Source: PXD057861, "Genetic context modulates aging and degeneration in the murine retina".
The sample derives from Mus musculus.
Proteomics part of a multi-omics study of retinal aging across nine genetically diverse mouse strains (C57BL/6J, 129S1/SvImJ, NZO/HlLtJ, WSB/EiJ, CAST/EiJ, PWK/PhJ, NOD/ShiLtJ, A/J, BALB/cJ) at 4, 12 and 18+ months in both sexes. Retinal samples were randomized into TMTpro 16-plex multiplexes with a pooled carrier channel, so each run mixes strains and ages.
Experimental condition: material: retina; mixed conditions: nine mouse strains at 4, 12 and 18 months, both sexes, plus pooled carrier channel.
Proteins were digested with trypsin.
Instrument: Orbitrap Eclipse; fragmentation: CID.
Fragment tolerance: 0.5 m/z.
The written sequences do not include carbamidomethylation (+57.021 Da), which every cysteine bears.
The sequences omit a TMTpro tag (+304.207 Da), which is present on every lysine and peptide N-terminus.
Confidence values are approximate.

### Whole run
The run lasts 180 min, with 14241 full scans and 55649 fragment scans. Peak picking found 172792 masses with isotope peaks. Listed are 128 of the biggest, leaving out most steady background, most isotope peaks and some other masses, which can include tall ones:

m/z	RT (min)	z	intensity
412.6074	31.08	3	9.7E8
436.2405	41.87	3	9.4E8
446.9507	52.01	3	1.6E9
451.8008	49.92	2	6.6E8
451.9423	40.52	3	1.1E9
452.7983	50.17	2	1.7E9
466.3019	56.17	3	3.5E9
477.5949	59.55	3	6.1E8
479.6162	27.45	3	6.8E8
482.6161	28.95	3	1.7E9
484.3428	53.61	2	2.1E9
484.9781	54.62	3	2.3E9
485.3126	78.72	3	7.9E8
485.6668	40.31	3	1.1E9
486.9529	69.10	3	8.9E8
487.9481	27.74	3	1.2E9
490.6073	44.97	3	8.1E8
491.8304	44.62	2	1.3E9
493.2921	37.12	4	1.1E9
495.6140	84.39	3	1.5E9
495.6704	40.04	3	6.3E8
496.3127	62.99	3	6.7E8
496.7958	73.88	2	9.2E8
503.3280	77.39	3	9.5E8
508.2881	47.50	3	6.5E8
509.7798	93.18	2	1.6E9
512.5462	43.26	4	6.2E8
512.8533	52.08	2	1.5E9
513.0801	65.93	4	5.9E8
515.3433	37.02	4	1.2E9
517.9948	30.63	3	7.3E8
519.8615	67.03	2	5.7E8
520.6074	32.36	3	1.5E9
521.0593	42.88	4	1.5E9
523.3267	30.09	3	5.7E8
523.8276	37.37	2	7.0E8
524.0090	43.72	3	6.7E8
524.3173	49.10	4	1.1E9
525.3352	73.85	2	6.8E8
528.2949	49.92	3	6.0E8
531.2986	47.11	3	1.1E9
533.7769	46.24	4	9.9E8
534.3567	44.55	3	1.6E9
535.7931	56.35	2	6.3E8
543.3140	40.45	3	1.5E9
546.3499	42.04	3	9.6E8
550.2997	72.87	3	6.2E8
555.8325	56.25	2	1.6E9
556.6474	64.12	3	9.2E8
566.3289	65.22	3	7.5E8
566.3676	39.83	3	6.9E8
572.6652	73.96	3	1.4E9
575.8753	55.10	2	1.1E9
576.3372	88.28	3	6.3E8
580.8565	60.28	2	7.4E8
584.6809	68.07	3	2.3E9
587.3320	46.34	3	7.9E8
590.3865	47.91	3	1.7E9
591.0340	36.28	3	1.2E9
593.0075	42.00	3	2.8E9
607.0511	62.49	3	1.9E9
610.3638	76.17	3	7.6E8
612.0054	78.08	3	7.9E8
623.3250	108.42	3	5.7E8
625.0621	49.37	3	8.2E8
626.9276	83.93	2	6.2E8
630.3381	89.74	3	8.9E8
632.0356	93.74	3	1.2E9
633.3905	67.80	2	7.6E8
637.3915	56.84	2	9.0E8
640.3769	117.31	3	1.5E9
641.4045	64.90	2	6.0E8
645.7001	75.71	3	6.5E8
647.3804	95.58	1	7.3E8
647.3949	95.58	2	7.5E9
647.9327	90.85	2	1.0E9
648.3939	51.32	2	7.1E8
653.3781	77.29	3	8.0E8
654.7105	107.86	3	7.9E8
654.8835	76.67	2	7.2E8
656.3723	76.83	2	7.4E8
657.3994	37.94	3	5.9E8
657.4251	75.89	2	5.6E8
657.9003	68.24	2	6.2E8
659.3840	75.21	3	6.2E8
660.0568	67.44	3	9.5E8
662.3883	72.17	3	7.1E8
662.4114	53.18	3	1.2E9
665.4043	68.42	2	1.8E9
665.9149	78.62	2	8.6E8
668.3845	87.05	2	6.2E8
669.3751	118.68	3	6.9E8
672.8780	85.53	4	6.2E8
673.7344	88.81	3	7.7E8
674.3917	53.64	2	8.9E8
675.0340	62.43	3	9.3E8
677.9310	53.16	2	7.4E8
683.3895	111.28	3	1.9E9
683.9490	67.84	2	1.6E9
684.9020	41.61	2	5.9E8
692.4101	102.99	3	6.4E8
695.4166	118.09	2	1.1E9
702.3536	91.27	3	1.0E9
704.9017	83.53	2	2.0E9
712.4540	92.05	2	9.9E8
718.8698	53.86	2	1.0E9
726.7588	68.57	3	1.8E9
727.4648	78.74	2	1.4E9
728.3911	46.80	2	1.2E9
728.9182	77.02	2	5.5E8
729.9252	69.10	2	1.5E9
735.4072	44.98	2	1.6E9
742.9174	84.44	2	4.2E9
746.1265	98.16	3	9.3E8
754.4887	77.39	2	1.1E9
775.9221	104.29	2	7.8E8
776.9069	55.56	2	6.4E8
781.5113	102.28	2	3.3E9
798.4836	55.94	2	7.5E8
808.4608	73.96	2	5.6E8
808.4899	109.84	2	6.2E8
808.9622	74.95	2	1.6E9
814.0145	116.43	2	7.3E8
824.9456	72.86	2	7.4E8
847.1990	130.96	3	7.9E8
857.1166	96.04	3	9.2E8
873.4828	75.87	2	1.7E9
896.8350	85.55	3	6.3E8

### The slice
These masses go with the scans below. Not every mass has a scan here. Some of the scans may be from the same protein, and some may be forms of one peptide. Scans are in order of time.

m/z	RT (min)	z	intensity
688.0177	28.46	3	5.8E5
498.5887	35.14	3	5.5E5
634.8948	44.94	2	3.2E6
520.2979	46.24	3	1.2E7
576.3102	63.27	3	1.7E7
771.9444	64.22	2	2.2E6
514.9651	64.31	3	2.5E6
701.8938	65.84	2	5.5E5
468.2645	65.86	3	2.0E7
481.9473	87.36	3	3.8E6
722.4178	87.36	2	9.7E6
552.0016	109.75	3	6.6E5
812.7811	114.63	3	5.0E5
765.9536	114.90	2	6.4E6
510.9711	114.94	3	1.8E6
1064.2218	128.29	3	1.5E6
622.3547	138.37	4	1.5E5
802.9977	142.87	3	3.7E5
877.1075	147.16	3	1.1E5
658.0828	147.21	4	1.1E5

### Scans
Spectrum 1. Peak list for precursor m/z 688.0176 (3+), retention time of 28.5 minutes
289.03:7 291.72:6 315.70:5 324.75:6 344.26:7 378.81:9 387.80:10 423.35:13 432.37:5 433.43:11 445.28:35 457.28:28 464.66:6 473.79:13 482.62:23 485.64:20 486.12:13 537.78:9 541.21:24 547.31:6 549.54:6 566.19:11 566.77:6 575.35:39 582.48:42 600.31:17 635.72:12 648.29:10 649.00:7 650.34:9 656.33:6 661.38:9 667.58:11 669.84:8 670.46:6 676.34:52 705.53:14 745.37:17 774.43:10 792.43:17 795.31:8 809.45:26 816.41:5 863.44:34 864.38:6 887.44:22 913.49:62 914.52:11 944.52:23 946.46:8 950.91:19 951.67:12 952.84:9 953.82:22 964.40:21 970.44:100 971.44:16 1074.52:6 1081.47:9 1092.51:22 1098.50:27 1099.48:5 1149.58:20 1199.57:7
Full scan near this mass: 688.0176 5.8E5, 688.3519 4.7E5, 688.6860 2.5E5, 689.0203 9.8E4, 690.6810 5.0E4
Fragment matches:
* 289.03 = y2 +NR
* 445.28 = y4 +GV
* 582.48 = y5 +H
* 291.72 = y5²⁺
* 745.37 = y6 +Y
* 816.41 = y7 +A
* 913.49 = y8 +P
* 457.28 = y8²⁺
* 970.44 = y9 +G
* 485.64 = y9²⁺
* 1098.50 = y10 +Q
* 1199.57 = y11 +T
* 600.31 = y11²⁺
* 635.72 = y12²⁺ +A
* 547.31 = b2 +QN
* 648.29 = b3 +T
* 792.43 = b5 +GS
* 863.44 = b6 +A
* 432.37 = b6²⁺
* 964.40 = b7 +T
* 1092.51 = b8 +Q
* 1149.58 = b9 +G
* 575.35 = b9²⁺
* 809.45 = b13²⁺
* 887.44 = b15²⁺ +GV
* 944.52 = b16²⁺ +N
* 1081.47 = y10-NH3
* 670.46 = y13-H2O²⁺
* 774.43 = b5-H2O
* 946.46 = b7-H2O
* 1074.52 = b8-H2O
* 537.78 = b8-H2O²⁺
* 650.34 = b11-H2O²⁺
* 864.38 = b6 13C
* 914.52 = y8 13C
* 971.44 = y9 13C
* 1099.48 = y10 13C
Sequence: QNTGSATQGPAYHGVNR
Certainty: 99%

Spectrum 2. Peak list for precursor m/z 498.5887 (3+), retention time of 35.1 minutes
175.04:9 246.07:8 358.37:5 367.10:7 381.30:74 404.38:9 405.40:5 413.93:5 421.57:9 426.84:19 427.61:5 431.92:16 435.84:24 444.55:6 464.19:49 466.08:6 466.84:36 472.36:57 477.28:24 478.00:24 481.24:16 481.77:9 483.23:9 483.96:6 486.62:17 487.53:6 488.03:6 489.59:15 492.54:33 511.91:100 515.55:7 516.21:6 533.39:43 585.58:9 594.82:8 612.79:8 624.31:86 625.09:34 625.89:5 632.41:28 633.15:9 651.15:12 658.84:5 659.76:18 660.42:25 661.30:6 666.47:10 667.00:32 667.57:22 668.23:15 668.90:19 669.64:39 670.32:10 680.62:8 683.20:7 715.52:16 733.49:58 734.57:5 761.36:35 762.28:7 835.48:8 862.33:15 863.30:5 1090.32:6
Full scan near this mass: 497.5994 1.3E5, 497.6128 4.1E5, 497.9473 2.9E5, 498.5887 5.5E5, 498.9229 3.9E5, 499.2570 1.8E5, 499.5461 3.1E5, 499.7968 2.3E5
Fragment matches:
* 175.04 = y1 +R
* 464.19 = y4 +GTM
* 624.31 = y5 +C
* 761.36 = y6 +H
* 381.30 = y6²⁺
* 862.33 = y7 +T
* 431.92 = y7²⁺
* 481.24 = y8²⁺ +V
* 404.38 = b1 +V
* 533.39 = b2 +E
* 632.41 = b3 +V
* 733.49 = b4 +T
* 435.84 = b5²⁺ +H
* 594.82 = b8²⁺ +CGT
* 660.42 = b9²⁺ +M
* 472.36 = y8-H2O²⁺
* 715.52 = b4-H2O
* 426.84 = b5-H2O²⁺
* 492.54 = prec-H2O³⁺
* 734.57 = b4 13C
* 762.28 = y6 13C
* 863.30 = y7 13C
Sequence: VEVTHCGTMR
Certainty: 99%

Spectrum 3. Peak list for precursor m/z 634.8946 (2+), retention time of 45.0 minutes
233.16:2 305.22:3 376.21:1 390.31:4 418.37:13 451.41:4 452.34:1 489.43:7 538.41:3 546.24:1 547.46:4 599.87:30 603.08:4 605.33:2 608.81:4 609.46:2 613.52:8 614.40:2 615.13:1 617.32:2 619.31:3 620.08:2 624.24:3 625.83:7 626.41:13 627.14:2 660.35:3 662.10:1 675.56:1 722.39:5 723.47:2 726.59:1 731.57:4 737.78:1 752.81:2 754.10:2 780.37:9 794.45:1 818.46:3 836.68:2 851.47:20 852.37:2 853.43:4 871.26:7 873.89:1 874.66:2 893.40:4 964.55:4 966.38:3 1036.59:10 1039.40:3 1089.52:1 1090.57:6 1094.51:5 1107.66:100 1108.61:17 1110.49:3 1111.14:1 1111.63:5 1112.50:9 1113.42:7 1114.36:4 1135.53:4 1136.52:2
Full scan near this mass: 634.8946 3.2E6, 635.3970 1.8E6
Fragment matches:
* 451.41 = y1 +K
* 538.41 = y2 +S
* 609.46 = y3 +A
* 780.37 = y5 +GN
* 851.47 = y6 +A
* 418.37 = b1 +L
* 489.43 = b2 +A
* 660.35 = b4 +GN
* 731.57 = b5 +A
* 818.46 = b6 +S
* 390.31 = a1
* 452.34 = y1 13C
* 852.37 = y6 13C
Sequence: LAGNASK
Certainty: 99%

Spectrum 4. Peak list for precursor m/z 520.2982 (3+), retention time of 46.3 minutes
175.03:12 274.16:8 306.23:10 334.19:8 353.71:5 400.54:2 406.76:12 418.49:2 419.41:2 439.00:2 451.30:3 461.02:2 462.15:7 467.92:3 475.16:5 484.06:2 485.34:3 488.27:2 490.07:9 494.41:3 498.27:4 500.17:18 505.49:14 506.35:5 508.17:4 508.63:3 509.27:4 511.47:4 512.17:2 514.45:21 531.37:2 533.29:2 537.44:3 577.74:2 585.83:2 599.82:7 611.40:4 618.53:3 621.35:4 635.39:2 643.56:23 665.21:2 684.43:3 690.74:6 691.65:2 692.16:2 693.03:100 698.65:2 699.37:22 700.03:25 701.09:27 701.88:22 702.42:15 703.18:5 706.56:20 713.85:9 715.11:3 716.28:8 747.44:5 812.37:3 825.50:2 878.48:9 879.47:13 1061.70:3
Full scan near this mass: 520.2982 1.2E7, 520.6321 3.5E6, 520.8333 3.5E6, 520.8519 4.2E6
Fragment matches:
* 175.03 = y1 +R
* 498.27 = y4 +HAD
* 611.40 = y5 +L
* 306.23 = y5²⁺
* 825.50 = y7 +TI
* 1061.70 = b6
* 531.37 = b6²⁺
* 599.82 = b7²⁺ +H
* 635.39 = b8²⁺ +A
* 693.03 = b9²⁺ +D
* 706.56 = a3
* 514.45 = prec-H2O³⁺
Sequence: RLCTILHADR
Certainty: 99%

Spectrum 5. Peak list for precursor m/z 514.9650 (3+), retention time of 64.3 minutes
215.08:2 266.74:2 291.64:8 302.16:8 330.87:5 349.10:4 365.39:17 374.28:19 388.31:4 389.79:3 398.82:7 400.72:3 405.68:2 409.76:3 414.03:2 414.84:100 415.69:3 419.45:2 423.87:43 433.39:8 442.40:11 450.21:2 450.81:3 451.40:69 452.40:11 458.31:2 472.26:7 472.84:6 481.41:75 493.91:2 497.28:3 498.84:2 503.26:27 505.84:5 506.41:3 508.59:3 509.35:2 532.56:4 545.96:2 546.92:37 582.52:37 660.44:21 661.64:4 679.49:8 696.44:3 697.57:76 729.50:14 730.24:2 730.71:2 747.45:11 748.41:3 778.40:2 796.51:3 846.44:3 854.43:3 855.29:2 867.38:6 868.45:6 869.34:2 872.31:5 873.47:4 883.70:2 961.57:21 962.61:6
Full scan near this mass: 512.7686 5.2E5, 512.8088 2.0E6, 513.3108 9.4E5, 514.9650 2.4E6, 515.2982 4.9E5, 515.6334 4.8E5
Fragment matches:
* 451.40 = y1 +K
* 582.52 = y2 +M
* 697.57 = y3 +D
* 796.51 = y4 +V
* 398.82 = y4²⁺
* 442.40 = y5²⁺ +S
* 506.41 = y6²⁺ +Q
* 660.44 = b3 +NLQ
* 747.45 = b4 +S
* 374.28 = b4²⁺
* 423.87 = b5²⁺ +V
* 961.57 = b6 +D
* 481.41 = b6²⁺
* 546.92 = b7²⁺ +M
* 679.49 = y3-H2O
* 729.50 = b4-H2O
* 365.39 = b4-H2O²⁺
* 414.84 = b5-H2O²⁺
* 433.39 = y1-H2O or y5-H2O²⁺
* 452.40 = y1 13C
* 661.64 = b3 13C
* 748.41 = b4 13C
* 962.61 = b6 13C
Sequence: NLQSVDMK
Certainty: 99%

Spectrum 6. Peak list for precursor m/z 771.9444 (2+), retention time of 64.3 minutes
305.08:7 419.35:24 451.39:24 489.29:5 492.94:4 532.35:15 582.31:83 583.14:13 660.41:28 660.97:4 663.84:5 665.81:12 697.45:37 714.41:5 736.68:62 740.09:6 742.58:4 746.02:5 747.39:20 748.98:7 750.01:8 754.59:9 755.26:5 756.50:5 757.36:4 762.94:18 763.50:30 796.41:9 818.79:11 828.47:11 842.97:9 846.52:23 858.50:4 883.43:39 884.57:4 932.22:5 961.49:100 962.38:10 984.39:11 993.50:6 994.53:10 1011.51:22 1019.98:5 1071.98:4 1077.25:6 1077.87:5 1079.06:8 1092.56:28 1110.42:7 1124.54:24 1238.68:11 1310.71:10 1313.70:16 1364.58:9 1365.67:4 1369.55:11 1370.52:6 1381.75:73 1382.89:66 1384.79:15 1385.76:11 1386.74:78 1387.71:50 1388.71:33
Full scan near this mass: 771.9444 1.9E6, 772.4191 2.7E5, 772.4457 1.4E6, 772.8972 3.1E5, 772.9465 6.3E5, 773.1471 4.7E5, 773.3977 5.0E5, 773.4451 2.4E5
The same neutral mass as scan 5, at another charge and at about the same time. The peaks in common include that scan's b3, b4, b6, y1, y2, y3 and y4.
Fragment matches:
* 451.39 = y1 +K
* 582.31 = y2 +M
* 697.45 = y3 +D
* 796.41 = y4 +V
* 883.43 = y5 +S
* 1011.51 = y6 +Q
* 1124.54 = y7 +L
* 419.35 = b1 +N
* 532.35 = b2 +L
* 660.41 = b3 +Q
* 747.39 = b4 +S
* 846.52 = b5 +V
* 961.49 = b6 +D
* 1092.56 = b7 +M
* 993.50 = y6-H2O
* 994.53 = y6-NH3
* 828.47 = b5-H2O
* 762.94 = prec-H2O²⁺
* 583.14 = y2 13C
* 884.57 = y5 13C
* 962.38 = b6 13C
Sequence: NLQSVDMK
Certainty: 99%

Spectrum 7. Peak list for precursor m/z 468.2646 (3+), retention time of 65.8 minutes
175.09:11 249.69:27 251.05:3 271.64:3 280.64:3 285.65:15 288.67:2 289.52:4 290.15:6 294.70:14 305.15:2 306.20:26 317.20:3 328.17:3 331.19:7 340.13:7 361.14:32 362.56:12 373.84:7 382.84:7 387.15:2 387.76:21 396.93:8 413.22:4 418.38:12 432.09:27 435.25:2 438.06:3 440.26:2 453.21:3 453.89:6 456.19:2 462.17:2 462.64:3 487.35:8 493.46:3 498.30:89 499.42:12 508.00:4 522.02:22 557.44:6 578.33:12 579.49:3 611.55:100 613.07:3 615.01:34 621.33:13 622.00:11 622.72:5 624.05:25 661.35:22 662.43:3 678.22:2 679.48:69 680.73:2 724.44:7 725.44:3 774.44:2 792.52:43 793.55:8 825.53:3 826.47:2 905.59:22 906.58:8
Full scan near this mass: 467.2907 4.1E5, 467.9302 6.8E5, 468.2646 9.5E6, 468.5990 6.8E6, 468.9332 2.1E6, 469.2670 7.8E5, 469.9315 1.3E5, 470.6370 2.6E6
Compared with scan 4, the neutral mass is about 156.10 Da lighter. Recurring here: scan 4's y1, y4, y5, y5²⁺ and y7. Moved by the same mass, divided by the ion's charge: scan 4's b6 to 905.59 (b5 here), b7²⁺ to 522.02 (b6²⁺ here), b8²⁺ to 557.44 (b7²⁺ here), b9²⁺ to 615.01 (b8²⁺ here).
Fragment matches:
* 175.09 = y1 +R
* 290.15 = y2 +D
* 361.14 = y3 +A
* 498.30 = y4 +H
* 249.69 = y4²⁺
* 611.55 = y5 +L
* 306.20 = y5²⁺
* 724.44 = y6 +I
* 362.56 = y6²⁺
* 825.53 = y7 +T
* 493.46 = y8²⁺ +C
* 418.38 = b1 +L
* 578.33 = b2 +C
* 679.48 = b3 +T
* 792.52 = b4 +I
* 396.93 = b4²⁺
* 905.59 = b5 +L
* 522.02 = b6²⁺ +H
* 557.44 = b7²⁺ +A
* 615.01 = b8²⁺ +D
* 661.35 = b3-H2O
* 387.76 = b4-H2O²⁺
* 499.42 = y4 13C
* 579.49 = b2 13C
* 662.43 = b3-H2O 13C
* 725.44 = y6 13C
* 793.55 = b4 13C
* 826.47 = y7 13C
* 906.58 = b5 13C
Sequence: LCTILHADR
Certainty: 99%

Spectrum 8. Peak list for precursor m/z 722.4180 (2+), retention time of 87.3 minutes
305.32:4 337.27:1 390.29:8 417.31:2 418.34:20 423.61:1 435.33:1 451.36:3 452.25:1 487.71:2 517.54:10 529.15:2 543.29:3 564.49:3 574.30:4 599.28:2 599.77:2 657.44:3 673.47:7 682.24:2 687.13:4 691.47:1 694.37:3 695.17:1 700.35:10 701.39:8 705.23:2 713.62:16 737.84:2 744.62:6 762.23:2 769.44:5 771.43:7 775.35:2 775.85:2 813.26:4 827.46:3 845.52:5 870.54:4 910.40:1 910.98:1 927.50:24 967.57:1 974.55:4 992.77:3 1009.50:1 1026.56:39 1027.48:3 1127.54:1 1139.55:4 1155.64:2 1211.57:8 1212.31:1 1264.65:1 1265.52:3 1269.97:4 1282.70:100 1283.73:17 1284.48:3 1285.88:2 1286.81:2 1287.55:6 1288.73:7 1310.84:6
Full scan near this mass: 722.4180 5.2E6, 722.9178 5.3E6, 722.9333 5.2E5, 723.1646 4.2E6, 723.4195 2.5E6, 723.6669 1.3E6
Fragment matches:
* 700.35 = y5
* 771.43 = y6 +A
* 870.54 = y7 +V
* 927.50 = y8 +G
* 1026.56 = y9 +V
* 418.34 = b1 +I
* 517.54 = b2 +V
* 574.30 = b3 +G
* 673.47 = b4 +V
* 744.62 = b5 +A
* 845.52 = b6 +T
* 992.77 = b7 +F
* 1155.64 = b8 +Y
* 974.55 = b7-H2O
* 390.29 = a1
* 713.62 = prec-H2O²⁺
* 1027.48 = y9 13C
Sequence: IVGVATFYNR
Certainty: 99%

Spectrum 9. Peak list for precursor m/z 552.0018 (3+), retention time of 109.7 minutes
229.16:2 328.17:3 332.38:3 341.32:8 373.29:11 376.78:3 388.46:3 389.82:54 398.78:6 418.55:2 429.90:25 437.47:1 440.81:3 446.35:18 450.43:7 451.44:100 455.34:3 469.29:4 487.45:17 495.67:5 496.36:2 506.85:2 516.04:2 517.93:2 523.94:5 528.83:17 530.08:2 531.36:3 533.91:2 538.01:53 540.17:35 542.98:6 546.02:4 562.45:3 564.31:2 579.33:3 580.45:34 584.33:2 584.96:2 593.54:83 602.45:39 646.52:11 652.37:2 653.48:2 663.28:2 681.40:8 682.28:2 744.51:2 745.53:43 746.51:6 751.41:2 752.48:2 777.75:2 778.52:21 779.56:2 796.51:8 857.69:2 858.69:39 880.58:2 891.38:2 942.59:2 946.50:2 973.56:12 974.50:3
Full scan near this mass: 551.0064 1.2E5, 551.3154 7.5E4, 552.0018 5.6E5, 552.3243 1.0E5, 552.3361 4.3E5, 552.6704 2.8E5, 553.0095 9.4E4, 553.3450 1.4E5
Fragment matches:
* 451.44 = y1 +K
* 580.45 = y2 +E
* 681.40 = y3 +T
* 341.32 = y3²⁺
* 796.51 = y4 +D
* 398.78 = y4²⁺
* 455.34 = y5²⁺ +L
* 531.36 = b2 +LL
* 646.52 = b3 +D
* 745.53 = b4 +V
* 373.29 = b4²⁺
* 858.69 = b5 +L
* 429.90 = b5²⁺
* 973.56 = b6 +D
* 487.45 = b6²⁺
* 538.01 = b7²⁺ +T
* 602.45 = b8²⁺ +E
* 778.52 = y4-H2O
* 389.82 = y4-H2O²⁺
* 446.35 = y5-H2O²⁺
* 528.83 = b7-H2O²⁺
* 593.54 = b8-H2O²⁺
* 682.28 = y3 13C
* 746.51 = b4 13C
* 779.56 = y4-H2O 13C
* 974.50 = b6 13C
Sequence: LLDVLDTEK
Certainty: 99%

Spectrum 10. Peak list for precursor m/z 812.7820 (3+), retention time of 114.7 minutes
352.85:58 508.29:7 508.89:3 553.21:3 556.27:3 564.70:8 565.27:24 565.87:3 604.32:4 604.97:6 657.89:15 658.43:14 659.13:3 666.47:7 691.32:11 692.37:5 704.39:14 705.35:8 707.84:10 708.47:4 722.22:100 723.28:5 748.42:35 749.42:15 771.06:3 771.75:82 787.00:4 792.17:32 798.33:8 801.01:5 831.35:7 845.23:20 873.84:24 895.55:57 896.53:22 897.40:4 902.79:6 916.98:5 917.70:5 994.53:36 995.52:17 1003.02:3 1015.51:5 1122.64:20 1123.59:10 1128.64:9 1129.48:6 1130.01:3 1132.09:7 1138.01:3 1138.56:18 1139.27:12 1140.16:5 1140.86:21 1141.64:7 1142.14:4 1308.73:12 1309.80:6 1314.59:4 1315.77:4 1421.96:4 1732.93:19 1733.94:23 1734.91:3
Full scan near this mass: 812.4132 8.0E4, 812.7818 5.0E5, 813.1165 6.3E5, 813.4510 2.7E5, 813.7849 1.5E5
Fragment matches:
* 604.32 = y6
* 691.32 = y7 +S
* 748.42 = y8 +G
* 895.55 = y9 +F
* 994.53 = y10 +V
* 1122.64 = y11 +Q
* 1308.73 = y12 +W
* 1732.93 = y16
* 704.39 = b3 +RQD
* 352.85 = b3²⁺
* 1015.51 = b6 +PTL
* 508.29 = b6²⁺
* 1128.64 = b7 +L
* 565.27 = b7²⁺
* 657.89 = b8²⁺ +W
* 722.22 = b9²⁺ +Q
* 771.75 = b10²⁺ +V
* 845.23 = b11²⁺ +F
* 873.84 = b12²⁺ +G
* 916.98 = b13²⁺ +S
* 1003.02 = b15²⁺ +AT
* 1132.09 = b18²⁺ +GVT
* 692.37 = y7 13C
* 705.35 = b3 13C
* 749.42 = y8 13C
* 896.53 = y9 13C
* 995.52 = y10 13C
* 1123.59 = y11 13C
* 1129.48 = b7 13C
* 1309.80 = y12 13C
* 1733.94 = y16 13C
Sequence: RQDPTLLWQVFGSATGVTR
Certainty: 99%

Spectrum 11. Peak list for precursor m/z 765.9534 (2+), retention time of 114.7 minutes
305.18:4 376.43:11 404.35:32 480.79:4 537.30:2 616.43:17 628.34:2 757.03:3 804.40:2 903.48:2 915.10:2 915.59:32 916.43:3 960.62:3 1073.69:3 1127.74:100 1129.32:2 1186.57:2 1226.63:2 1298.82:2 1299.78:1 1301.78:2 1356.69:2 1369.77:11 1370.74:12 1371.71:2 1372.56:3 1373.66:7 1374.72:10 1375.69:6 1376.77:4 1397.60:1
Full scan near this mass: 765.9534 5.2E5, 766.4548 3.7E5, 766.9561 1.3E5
Fragment matches:
* 915.59 = y9
* 1127.74 = y11 +PD
* 404.35 = b1 +V
* 616.43 = b3 +PD
* 903.48 = b6 +GMV
* 960.62 = b7 +G
* 1073.69 = b8 +L
* 1299.78 = b10 +II
* 376.43 = a1
* 757.03 = prec-H2O²⁺
* 916.43 = y9 13C
Sequence: VPDGMVGLIIGR
Certainty: 99%

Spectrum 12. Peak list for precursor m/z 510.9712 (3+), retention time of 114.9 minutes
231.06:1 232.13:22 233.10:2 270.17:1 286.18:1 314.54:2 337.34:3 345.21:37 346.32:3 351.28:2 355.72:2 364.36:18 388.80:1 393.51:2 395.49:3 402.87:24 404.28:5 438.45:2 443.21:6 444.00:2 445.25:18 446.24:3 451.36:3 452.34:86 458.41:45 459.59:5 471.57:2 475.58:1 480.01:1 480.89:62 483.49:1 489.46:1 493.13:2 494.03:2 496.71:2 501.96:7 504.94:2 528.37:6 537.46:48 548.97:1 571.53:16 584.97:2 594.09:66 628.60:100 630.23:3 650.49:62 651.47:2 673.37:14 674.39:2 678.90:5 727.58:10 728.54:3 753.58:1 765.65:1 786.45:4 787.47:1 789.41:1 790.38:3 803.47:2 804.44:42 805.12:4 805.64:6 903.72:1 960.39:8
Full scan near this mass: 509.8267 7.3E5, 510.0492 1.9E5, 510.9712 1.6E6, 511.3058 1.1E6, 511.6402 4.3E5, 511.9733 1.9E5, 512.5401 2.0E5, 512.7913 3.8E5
Fragment matches:
* 232.13 = y2 +GR
* 345.21 = y3 +I
* 571.53 = y5 +LI
* 628.60 = y6 +G
* 727.58 = y7 +V
* 364.36 = y7²⁺
* 404.28 = b1 +V
* 673.37 = b4 +PDG
* 804.44 = b5 +M
* 402.87 = b5²⁺
* 452.34 = b6²⁺ +V
* 960.39 = b7 +G
* 480.89 = b7²⁺
* 537.46 = b8²⁺ +L
* 594.09 = b9²⁺ +I
* 650.49 = b10²⁺ +I
* 678.90 = b11²⁺ +G
* 786.45 = b5-H2O
* 443.21 = b6-H2O²⁺
* 528.37 = b8-H2O²⁺
* 584.97 = b9-H2O²⁺
* 458.41 = y4 or y9²⁺
* 674.39 = b4 13C
* 728.54 = y7 13C
* 787.47 = b5-H2O 13C
Sequence: VPDGMVGLIIGR
Certainty: 99%

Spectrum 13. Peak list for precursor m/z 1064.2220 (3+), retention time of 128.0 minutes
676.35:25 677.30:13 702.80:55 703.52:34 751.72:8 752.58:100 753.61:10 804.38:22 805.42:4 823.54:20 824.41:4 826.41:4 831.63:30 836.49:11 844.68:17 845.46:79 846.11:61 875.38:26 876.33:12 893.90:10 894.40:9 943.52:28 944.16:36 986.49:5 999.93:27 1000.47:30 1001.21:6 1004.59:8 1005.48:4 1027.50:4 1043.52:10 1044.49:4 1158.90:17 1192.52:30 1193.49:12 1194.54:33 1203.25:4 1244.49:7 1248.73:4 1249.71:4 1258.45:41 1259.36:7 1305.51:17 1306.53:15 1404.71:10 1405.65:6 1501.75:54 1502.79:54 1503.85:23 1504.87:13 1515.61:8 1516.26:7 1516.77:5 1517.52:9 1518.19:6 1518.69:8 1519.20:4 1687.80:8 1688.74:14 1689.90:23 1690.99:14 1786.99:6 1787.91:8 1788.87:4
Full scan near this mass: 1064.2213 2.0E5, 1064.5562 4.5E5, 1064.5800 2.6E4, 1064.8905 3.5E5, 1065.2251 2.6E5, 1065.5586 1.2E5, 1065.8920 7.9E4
Fragment matches:
* 676.35 = y6
* 804.38 = y7 +Q
* 875.38 = y8 +A
* 1004.59 = y9 +E
* 1192.52 = y11 +MG
* 1305.51 = y12 +L
* 702.80 = y13²⁺ +V
* 1501.75 = y14 +P
* 1687.80 = y15 +W
* 844.68 = y15²⁺
* 752.58 = b7²⁺
* 1689.90 = b8 +W
* 845.46 = b8²⁺
* 1786.99 = b9 +P
* 943.52 = b10²⁺ +V
* 1000.47 = b11²⁺ +L
* 1158.90 = b14²⁺ +MGE
* 1194.54 = b15²⁺ +A
* 1258.45 = b16²⁺ +Q
* 986.49 = y9-H2O
* 1043.52 = y10-H2O
* 893.90 = y16²⁺ or b9²⁺
* 1404.71 = y13 or b6
* 677.30 = y6 13C
* 805.42 = y7 13C
* 876.33 = y8 13C
* 1005.48 = y9 13C
* 1193.49 = y11 13C
* 1306.53 = y12 13C
* 1502.79 = y14 13C
* 1690.99 = b8 13C
Sequence: EKEFFDVWPVLMGEAQPYSGPR
Certainty: 99%

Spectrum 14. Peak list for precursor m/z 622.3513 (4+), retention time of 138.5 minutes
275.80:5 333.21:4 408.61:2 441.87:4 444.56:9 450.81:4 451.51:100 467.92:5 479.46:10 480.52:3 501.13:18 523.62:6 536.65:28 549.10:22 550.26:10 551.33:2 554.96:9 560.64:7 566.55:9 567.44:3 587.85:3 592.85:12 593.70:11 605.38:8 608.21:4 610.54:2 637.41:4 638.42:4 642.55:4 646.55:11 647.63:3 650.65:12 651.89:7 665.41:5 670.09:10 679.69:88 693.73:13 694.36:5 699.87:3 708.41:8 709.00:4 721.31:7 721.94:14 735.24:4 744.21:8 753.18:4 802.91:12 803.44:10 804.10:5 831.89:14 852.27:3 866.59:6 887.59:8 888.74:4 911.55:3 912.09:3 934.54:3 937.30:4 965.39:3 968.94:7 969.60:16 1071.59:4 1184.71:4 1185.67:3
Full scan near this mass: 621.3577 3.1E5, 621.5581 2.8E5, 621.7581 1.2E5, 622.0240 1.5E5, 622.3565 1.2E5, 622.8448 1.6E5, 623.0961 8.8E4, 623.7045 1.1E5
Fragment matches:
* 451.51 = y1 +K
* 665.41 = y3 +DV
* 708.41 = y9²⁺
* 887.59 = b6
* 444.56 = b6²⁺
* 501.13 = b7²⁺ +L
* 1071.59 = b8 +A
* 536.65 = b8²⁺
* 1184.71 = b9 +L
* 592.85 = b9²⁺
* 802.91 = b12²⁺ +QEY
* 831.89 = b13²⁺ +G
* 911.55 = b14²⁺ +C
* 679.69 = b16³⁺ +DV
* 888.74 = b6 13C
* 1185.67 = b9 13C
Sequence: LVLDAALALQEYGCDVK
Certainty: 99%

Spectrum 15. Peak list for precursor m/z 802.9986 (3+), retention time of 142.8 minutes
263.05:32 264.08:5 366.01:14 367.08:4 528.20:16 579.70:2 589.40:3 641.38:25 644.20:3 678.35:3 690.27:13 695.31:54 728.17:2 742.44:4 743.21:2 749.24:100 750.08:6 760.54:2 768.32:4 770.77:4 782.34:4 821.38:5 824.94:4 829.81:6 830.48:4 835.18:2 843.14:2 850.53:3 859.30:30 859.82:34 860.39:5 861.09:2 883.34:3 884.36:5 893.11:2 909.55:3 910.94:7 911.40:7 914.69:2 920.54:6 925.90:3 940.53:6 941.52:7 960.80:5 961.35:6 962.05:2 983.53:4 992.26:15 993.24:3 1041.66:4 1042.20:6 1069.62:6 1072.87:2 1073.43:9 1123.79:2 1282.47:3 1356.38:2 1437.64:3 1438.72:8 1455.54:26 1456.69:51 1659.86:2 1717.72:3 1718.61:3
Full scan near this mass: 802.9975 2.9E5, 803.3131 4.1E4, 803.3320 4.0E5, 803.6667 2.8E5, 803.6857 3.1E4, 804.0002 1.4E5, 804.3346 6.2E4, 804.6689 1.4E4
Fragment matches: no ion series assigned
Sequence: unidentified

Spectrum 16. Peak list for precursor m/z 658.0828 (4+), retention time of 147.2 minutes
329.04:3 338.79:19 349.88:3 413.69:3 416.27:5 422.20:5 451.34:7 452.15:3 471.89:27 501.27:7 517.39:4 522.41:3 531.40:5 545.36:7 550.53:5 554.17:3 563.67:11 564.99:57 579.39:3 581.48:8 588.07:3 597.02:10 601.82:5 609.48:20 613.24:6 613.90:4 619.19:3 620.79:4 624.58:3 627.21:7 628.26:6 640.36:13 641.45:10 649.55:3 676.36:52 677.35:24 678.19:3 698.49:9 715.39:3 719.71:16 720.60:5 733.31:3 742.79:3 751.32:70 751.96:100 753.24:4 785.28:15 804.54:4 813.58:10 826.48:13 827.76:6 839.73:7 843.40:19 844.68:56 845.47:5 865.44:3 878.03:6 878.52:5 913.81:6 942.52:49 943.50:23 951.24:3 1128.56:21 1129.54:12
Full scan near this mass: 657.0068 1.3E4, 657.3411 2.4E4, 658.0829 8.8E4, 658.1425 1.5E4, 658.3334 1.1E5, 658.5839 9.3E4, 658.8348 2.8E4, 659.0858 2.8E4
Compared with scan 13, this peptide measures about 561.34 Da lighter. Recurring here: that scan's y6 and y15²⁺. Moved by the same mass, divided by the ion's charge: scan 13's b7²⁺ to 471.89 (b5²⁺ here), b8 to 1128.56 (b6 here), b8²⁺ to 564.99 (b6²⁺ here), b14²⁺ to 878.03 (b12²⁺ here).
Fragment matches:
* 416.27 = y4
* 579.39 = y5 +Y
* 676.36 = y6 +P
* 338.79 = y6²⁺
* 531.40 = y10²⁺
* 597.02 = y11²⁺ +M
* 751.32 = y14²⁺ +PVL
* 844.68 = y15²⁺ +W
* 581.48 = b2 +EF
* 843.40 = b4 +FD
* 942.52 = b5 +V
* 471.89 = b5²⁺
* 1128.56 = b6 +W
* 564.99 = b6²⁺
* 785.28 = b10²⁺
* 813.58 = b11²⁺ +G
* 878.03 = b12²⁺ +E
* 677.35 = y6 13C
* 943.50 = b5 13C
* 1129.54 = b6 13C
Sequence: EFFDVWPVLMGEAQPYSGPR
Certainty: 99%

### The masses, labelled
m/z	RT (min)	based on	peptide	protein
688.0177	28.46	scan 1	QNTGSATQGPAYHGVNR	Arid1a
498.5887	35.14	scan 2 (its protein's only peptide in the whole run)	VEVTHCGTMR	Ago3 (rests on one peptide)
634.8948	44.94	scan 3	LAGNASK	H2az1 (or a close relative)
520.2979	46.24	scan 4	RLCTILHADR	Pde6b
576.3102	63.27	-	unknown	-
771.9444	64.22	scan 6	NLQSVDMK	Cd44
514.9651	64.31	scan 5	NLQSVDMK	Cd44
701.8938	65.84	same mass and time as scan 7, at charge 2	LCTILHADR	Pde6b
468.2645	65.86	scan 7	LCTILHADR	Pde6b
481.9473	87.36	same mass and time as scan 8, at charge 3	IVGVATFYNR	Pde6b (or a close relative)
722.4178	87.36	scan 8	IVGVATFYNR	Pde6b (or a close relative)
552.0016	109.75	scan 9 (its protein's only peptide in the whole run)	LLDVLDTEK	Ccdc91 (rests on one peptide)
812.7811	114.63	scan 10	RQDPTLLWQVFGSATGVTR	Cacna2d2
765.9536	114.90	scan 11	VPDGMVGLIIGR	Khsrp
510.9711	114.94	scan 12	VPDGMVGLIIGR	Khsrp
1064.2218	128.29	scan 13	EKEFFDVWPVLMGEAQPYSGPR	Pde6b
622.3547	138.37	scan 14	LVLDAALALQEYGCDVK	Alg2
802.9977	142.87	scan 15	unknown	-
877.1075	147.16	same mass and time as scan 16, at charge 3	EFFDVWPVLMGEAQPYSGPR	Pde6b
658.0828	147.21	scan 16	EFFDVWPVLMGEAQPYSGPR	Pde6b

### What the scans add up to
- Scans 4, 7, 8, 13 and 16: 5 peptides of Rod cGMP-specific 3',5'-cyclic phosphodiesterase subunit beta (Pde6b, P23440). These scans cover residues 82-91, 283-304 and 395-404 of its 856 residues. 1 of the peptides could also come from a close relative.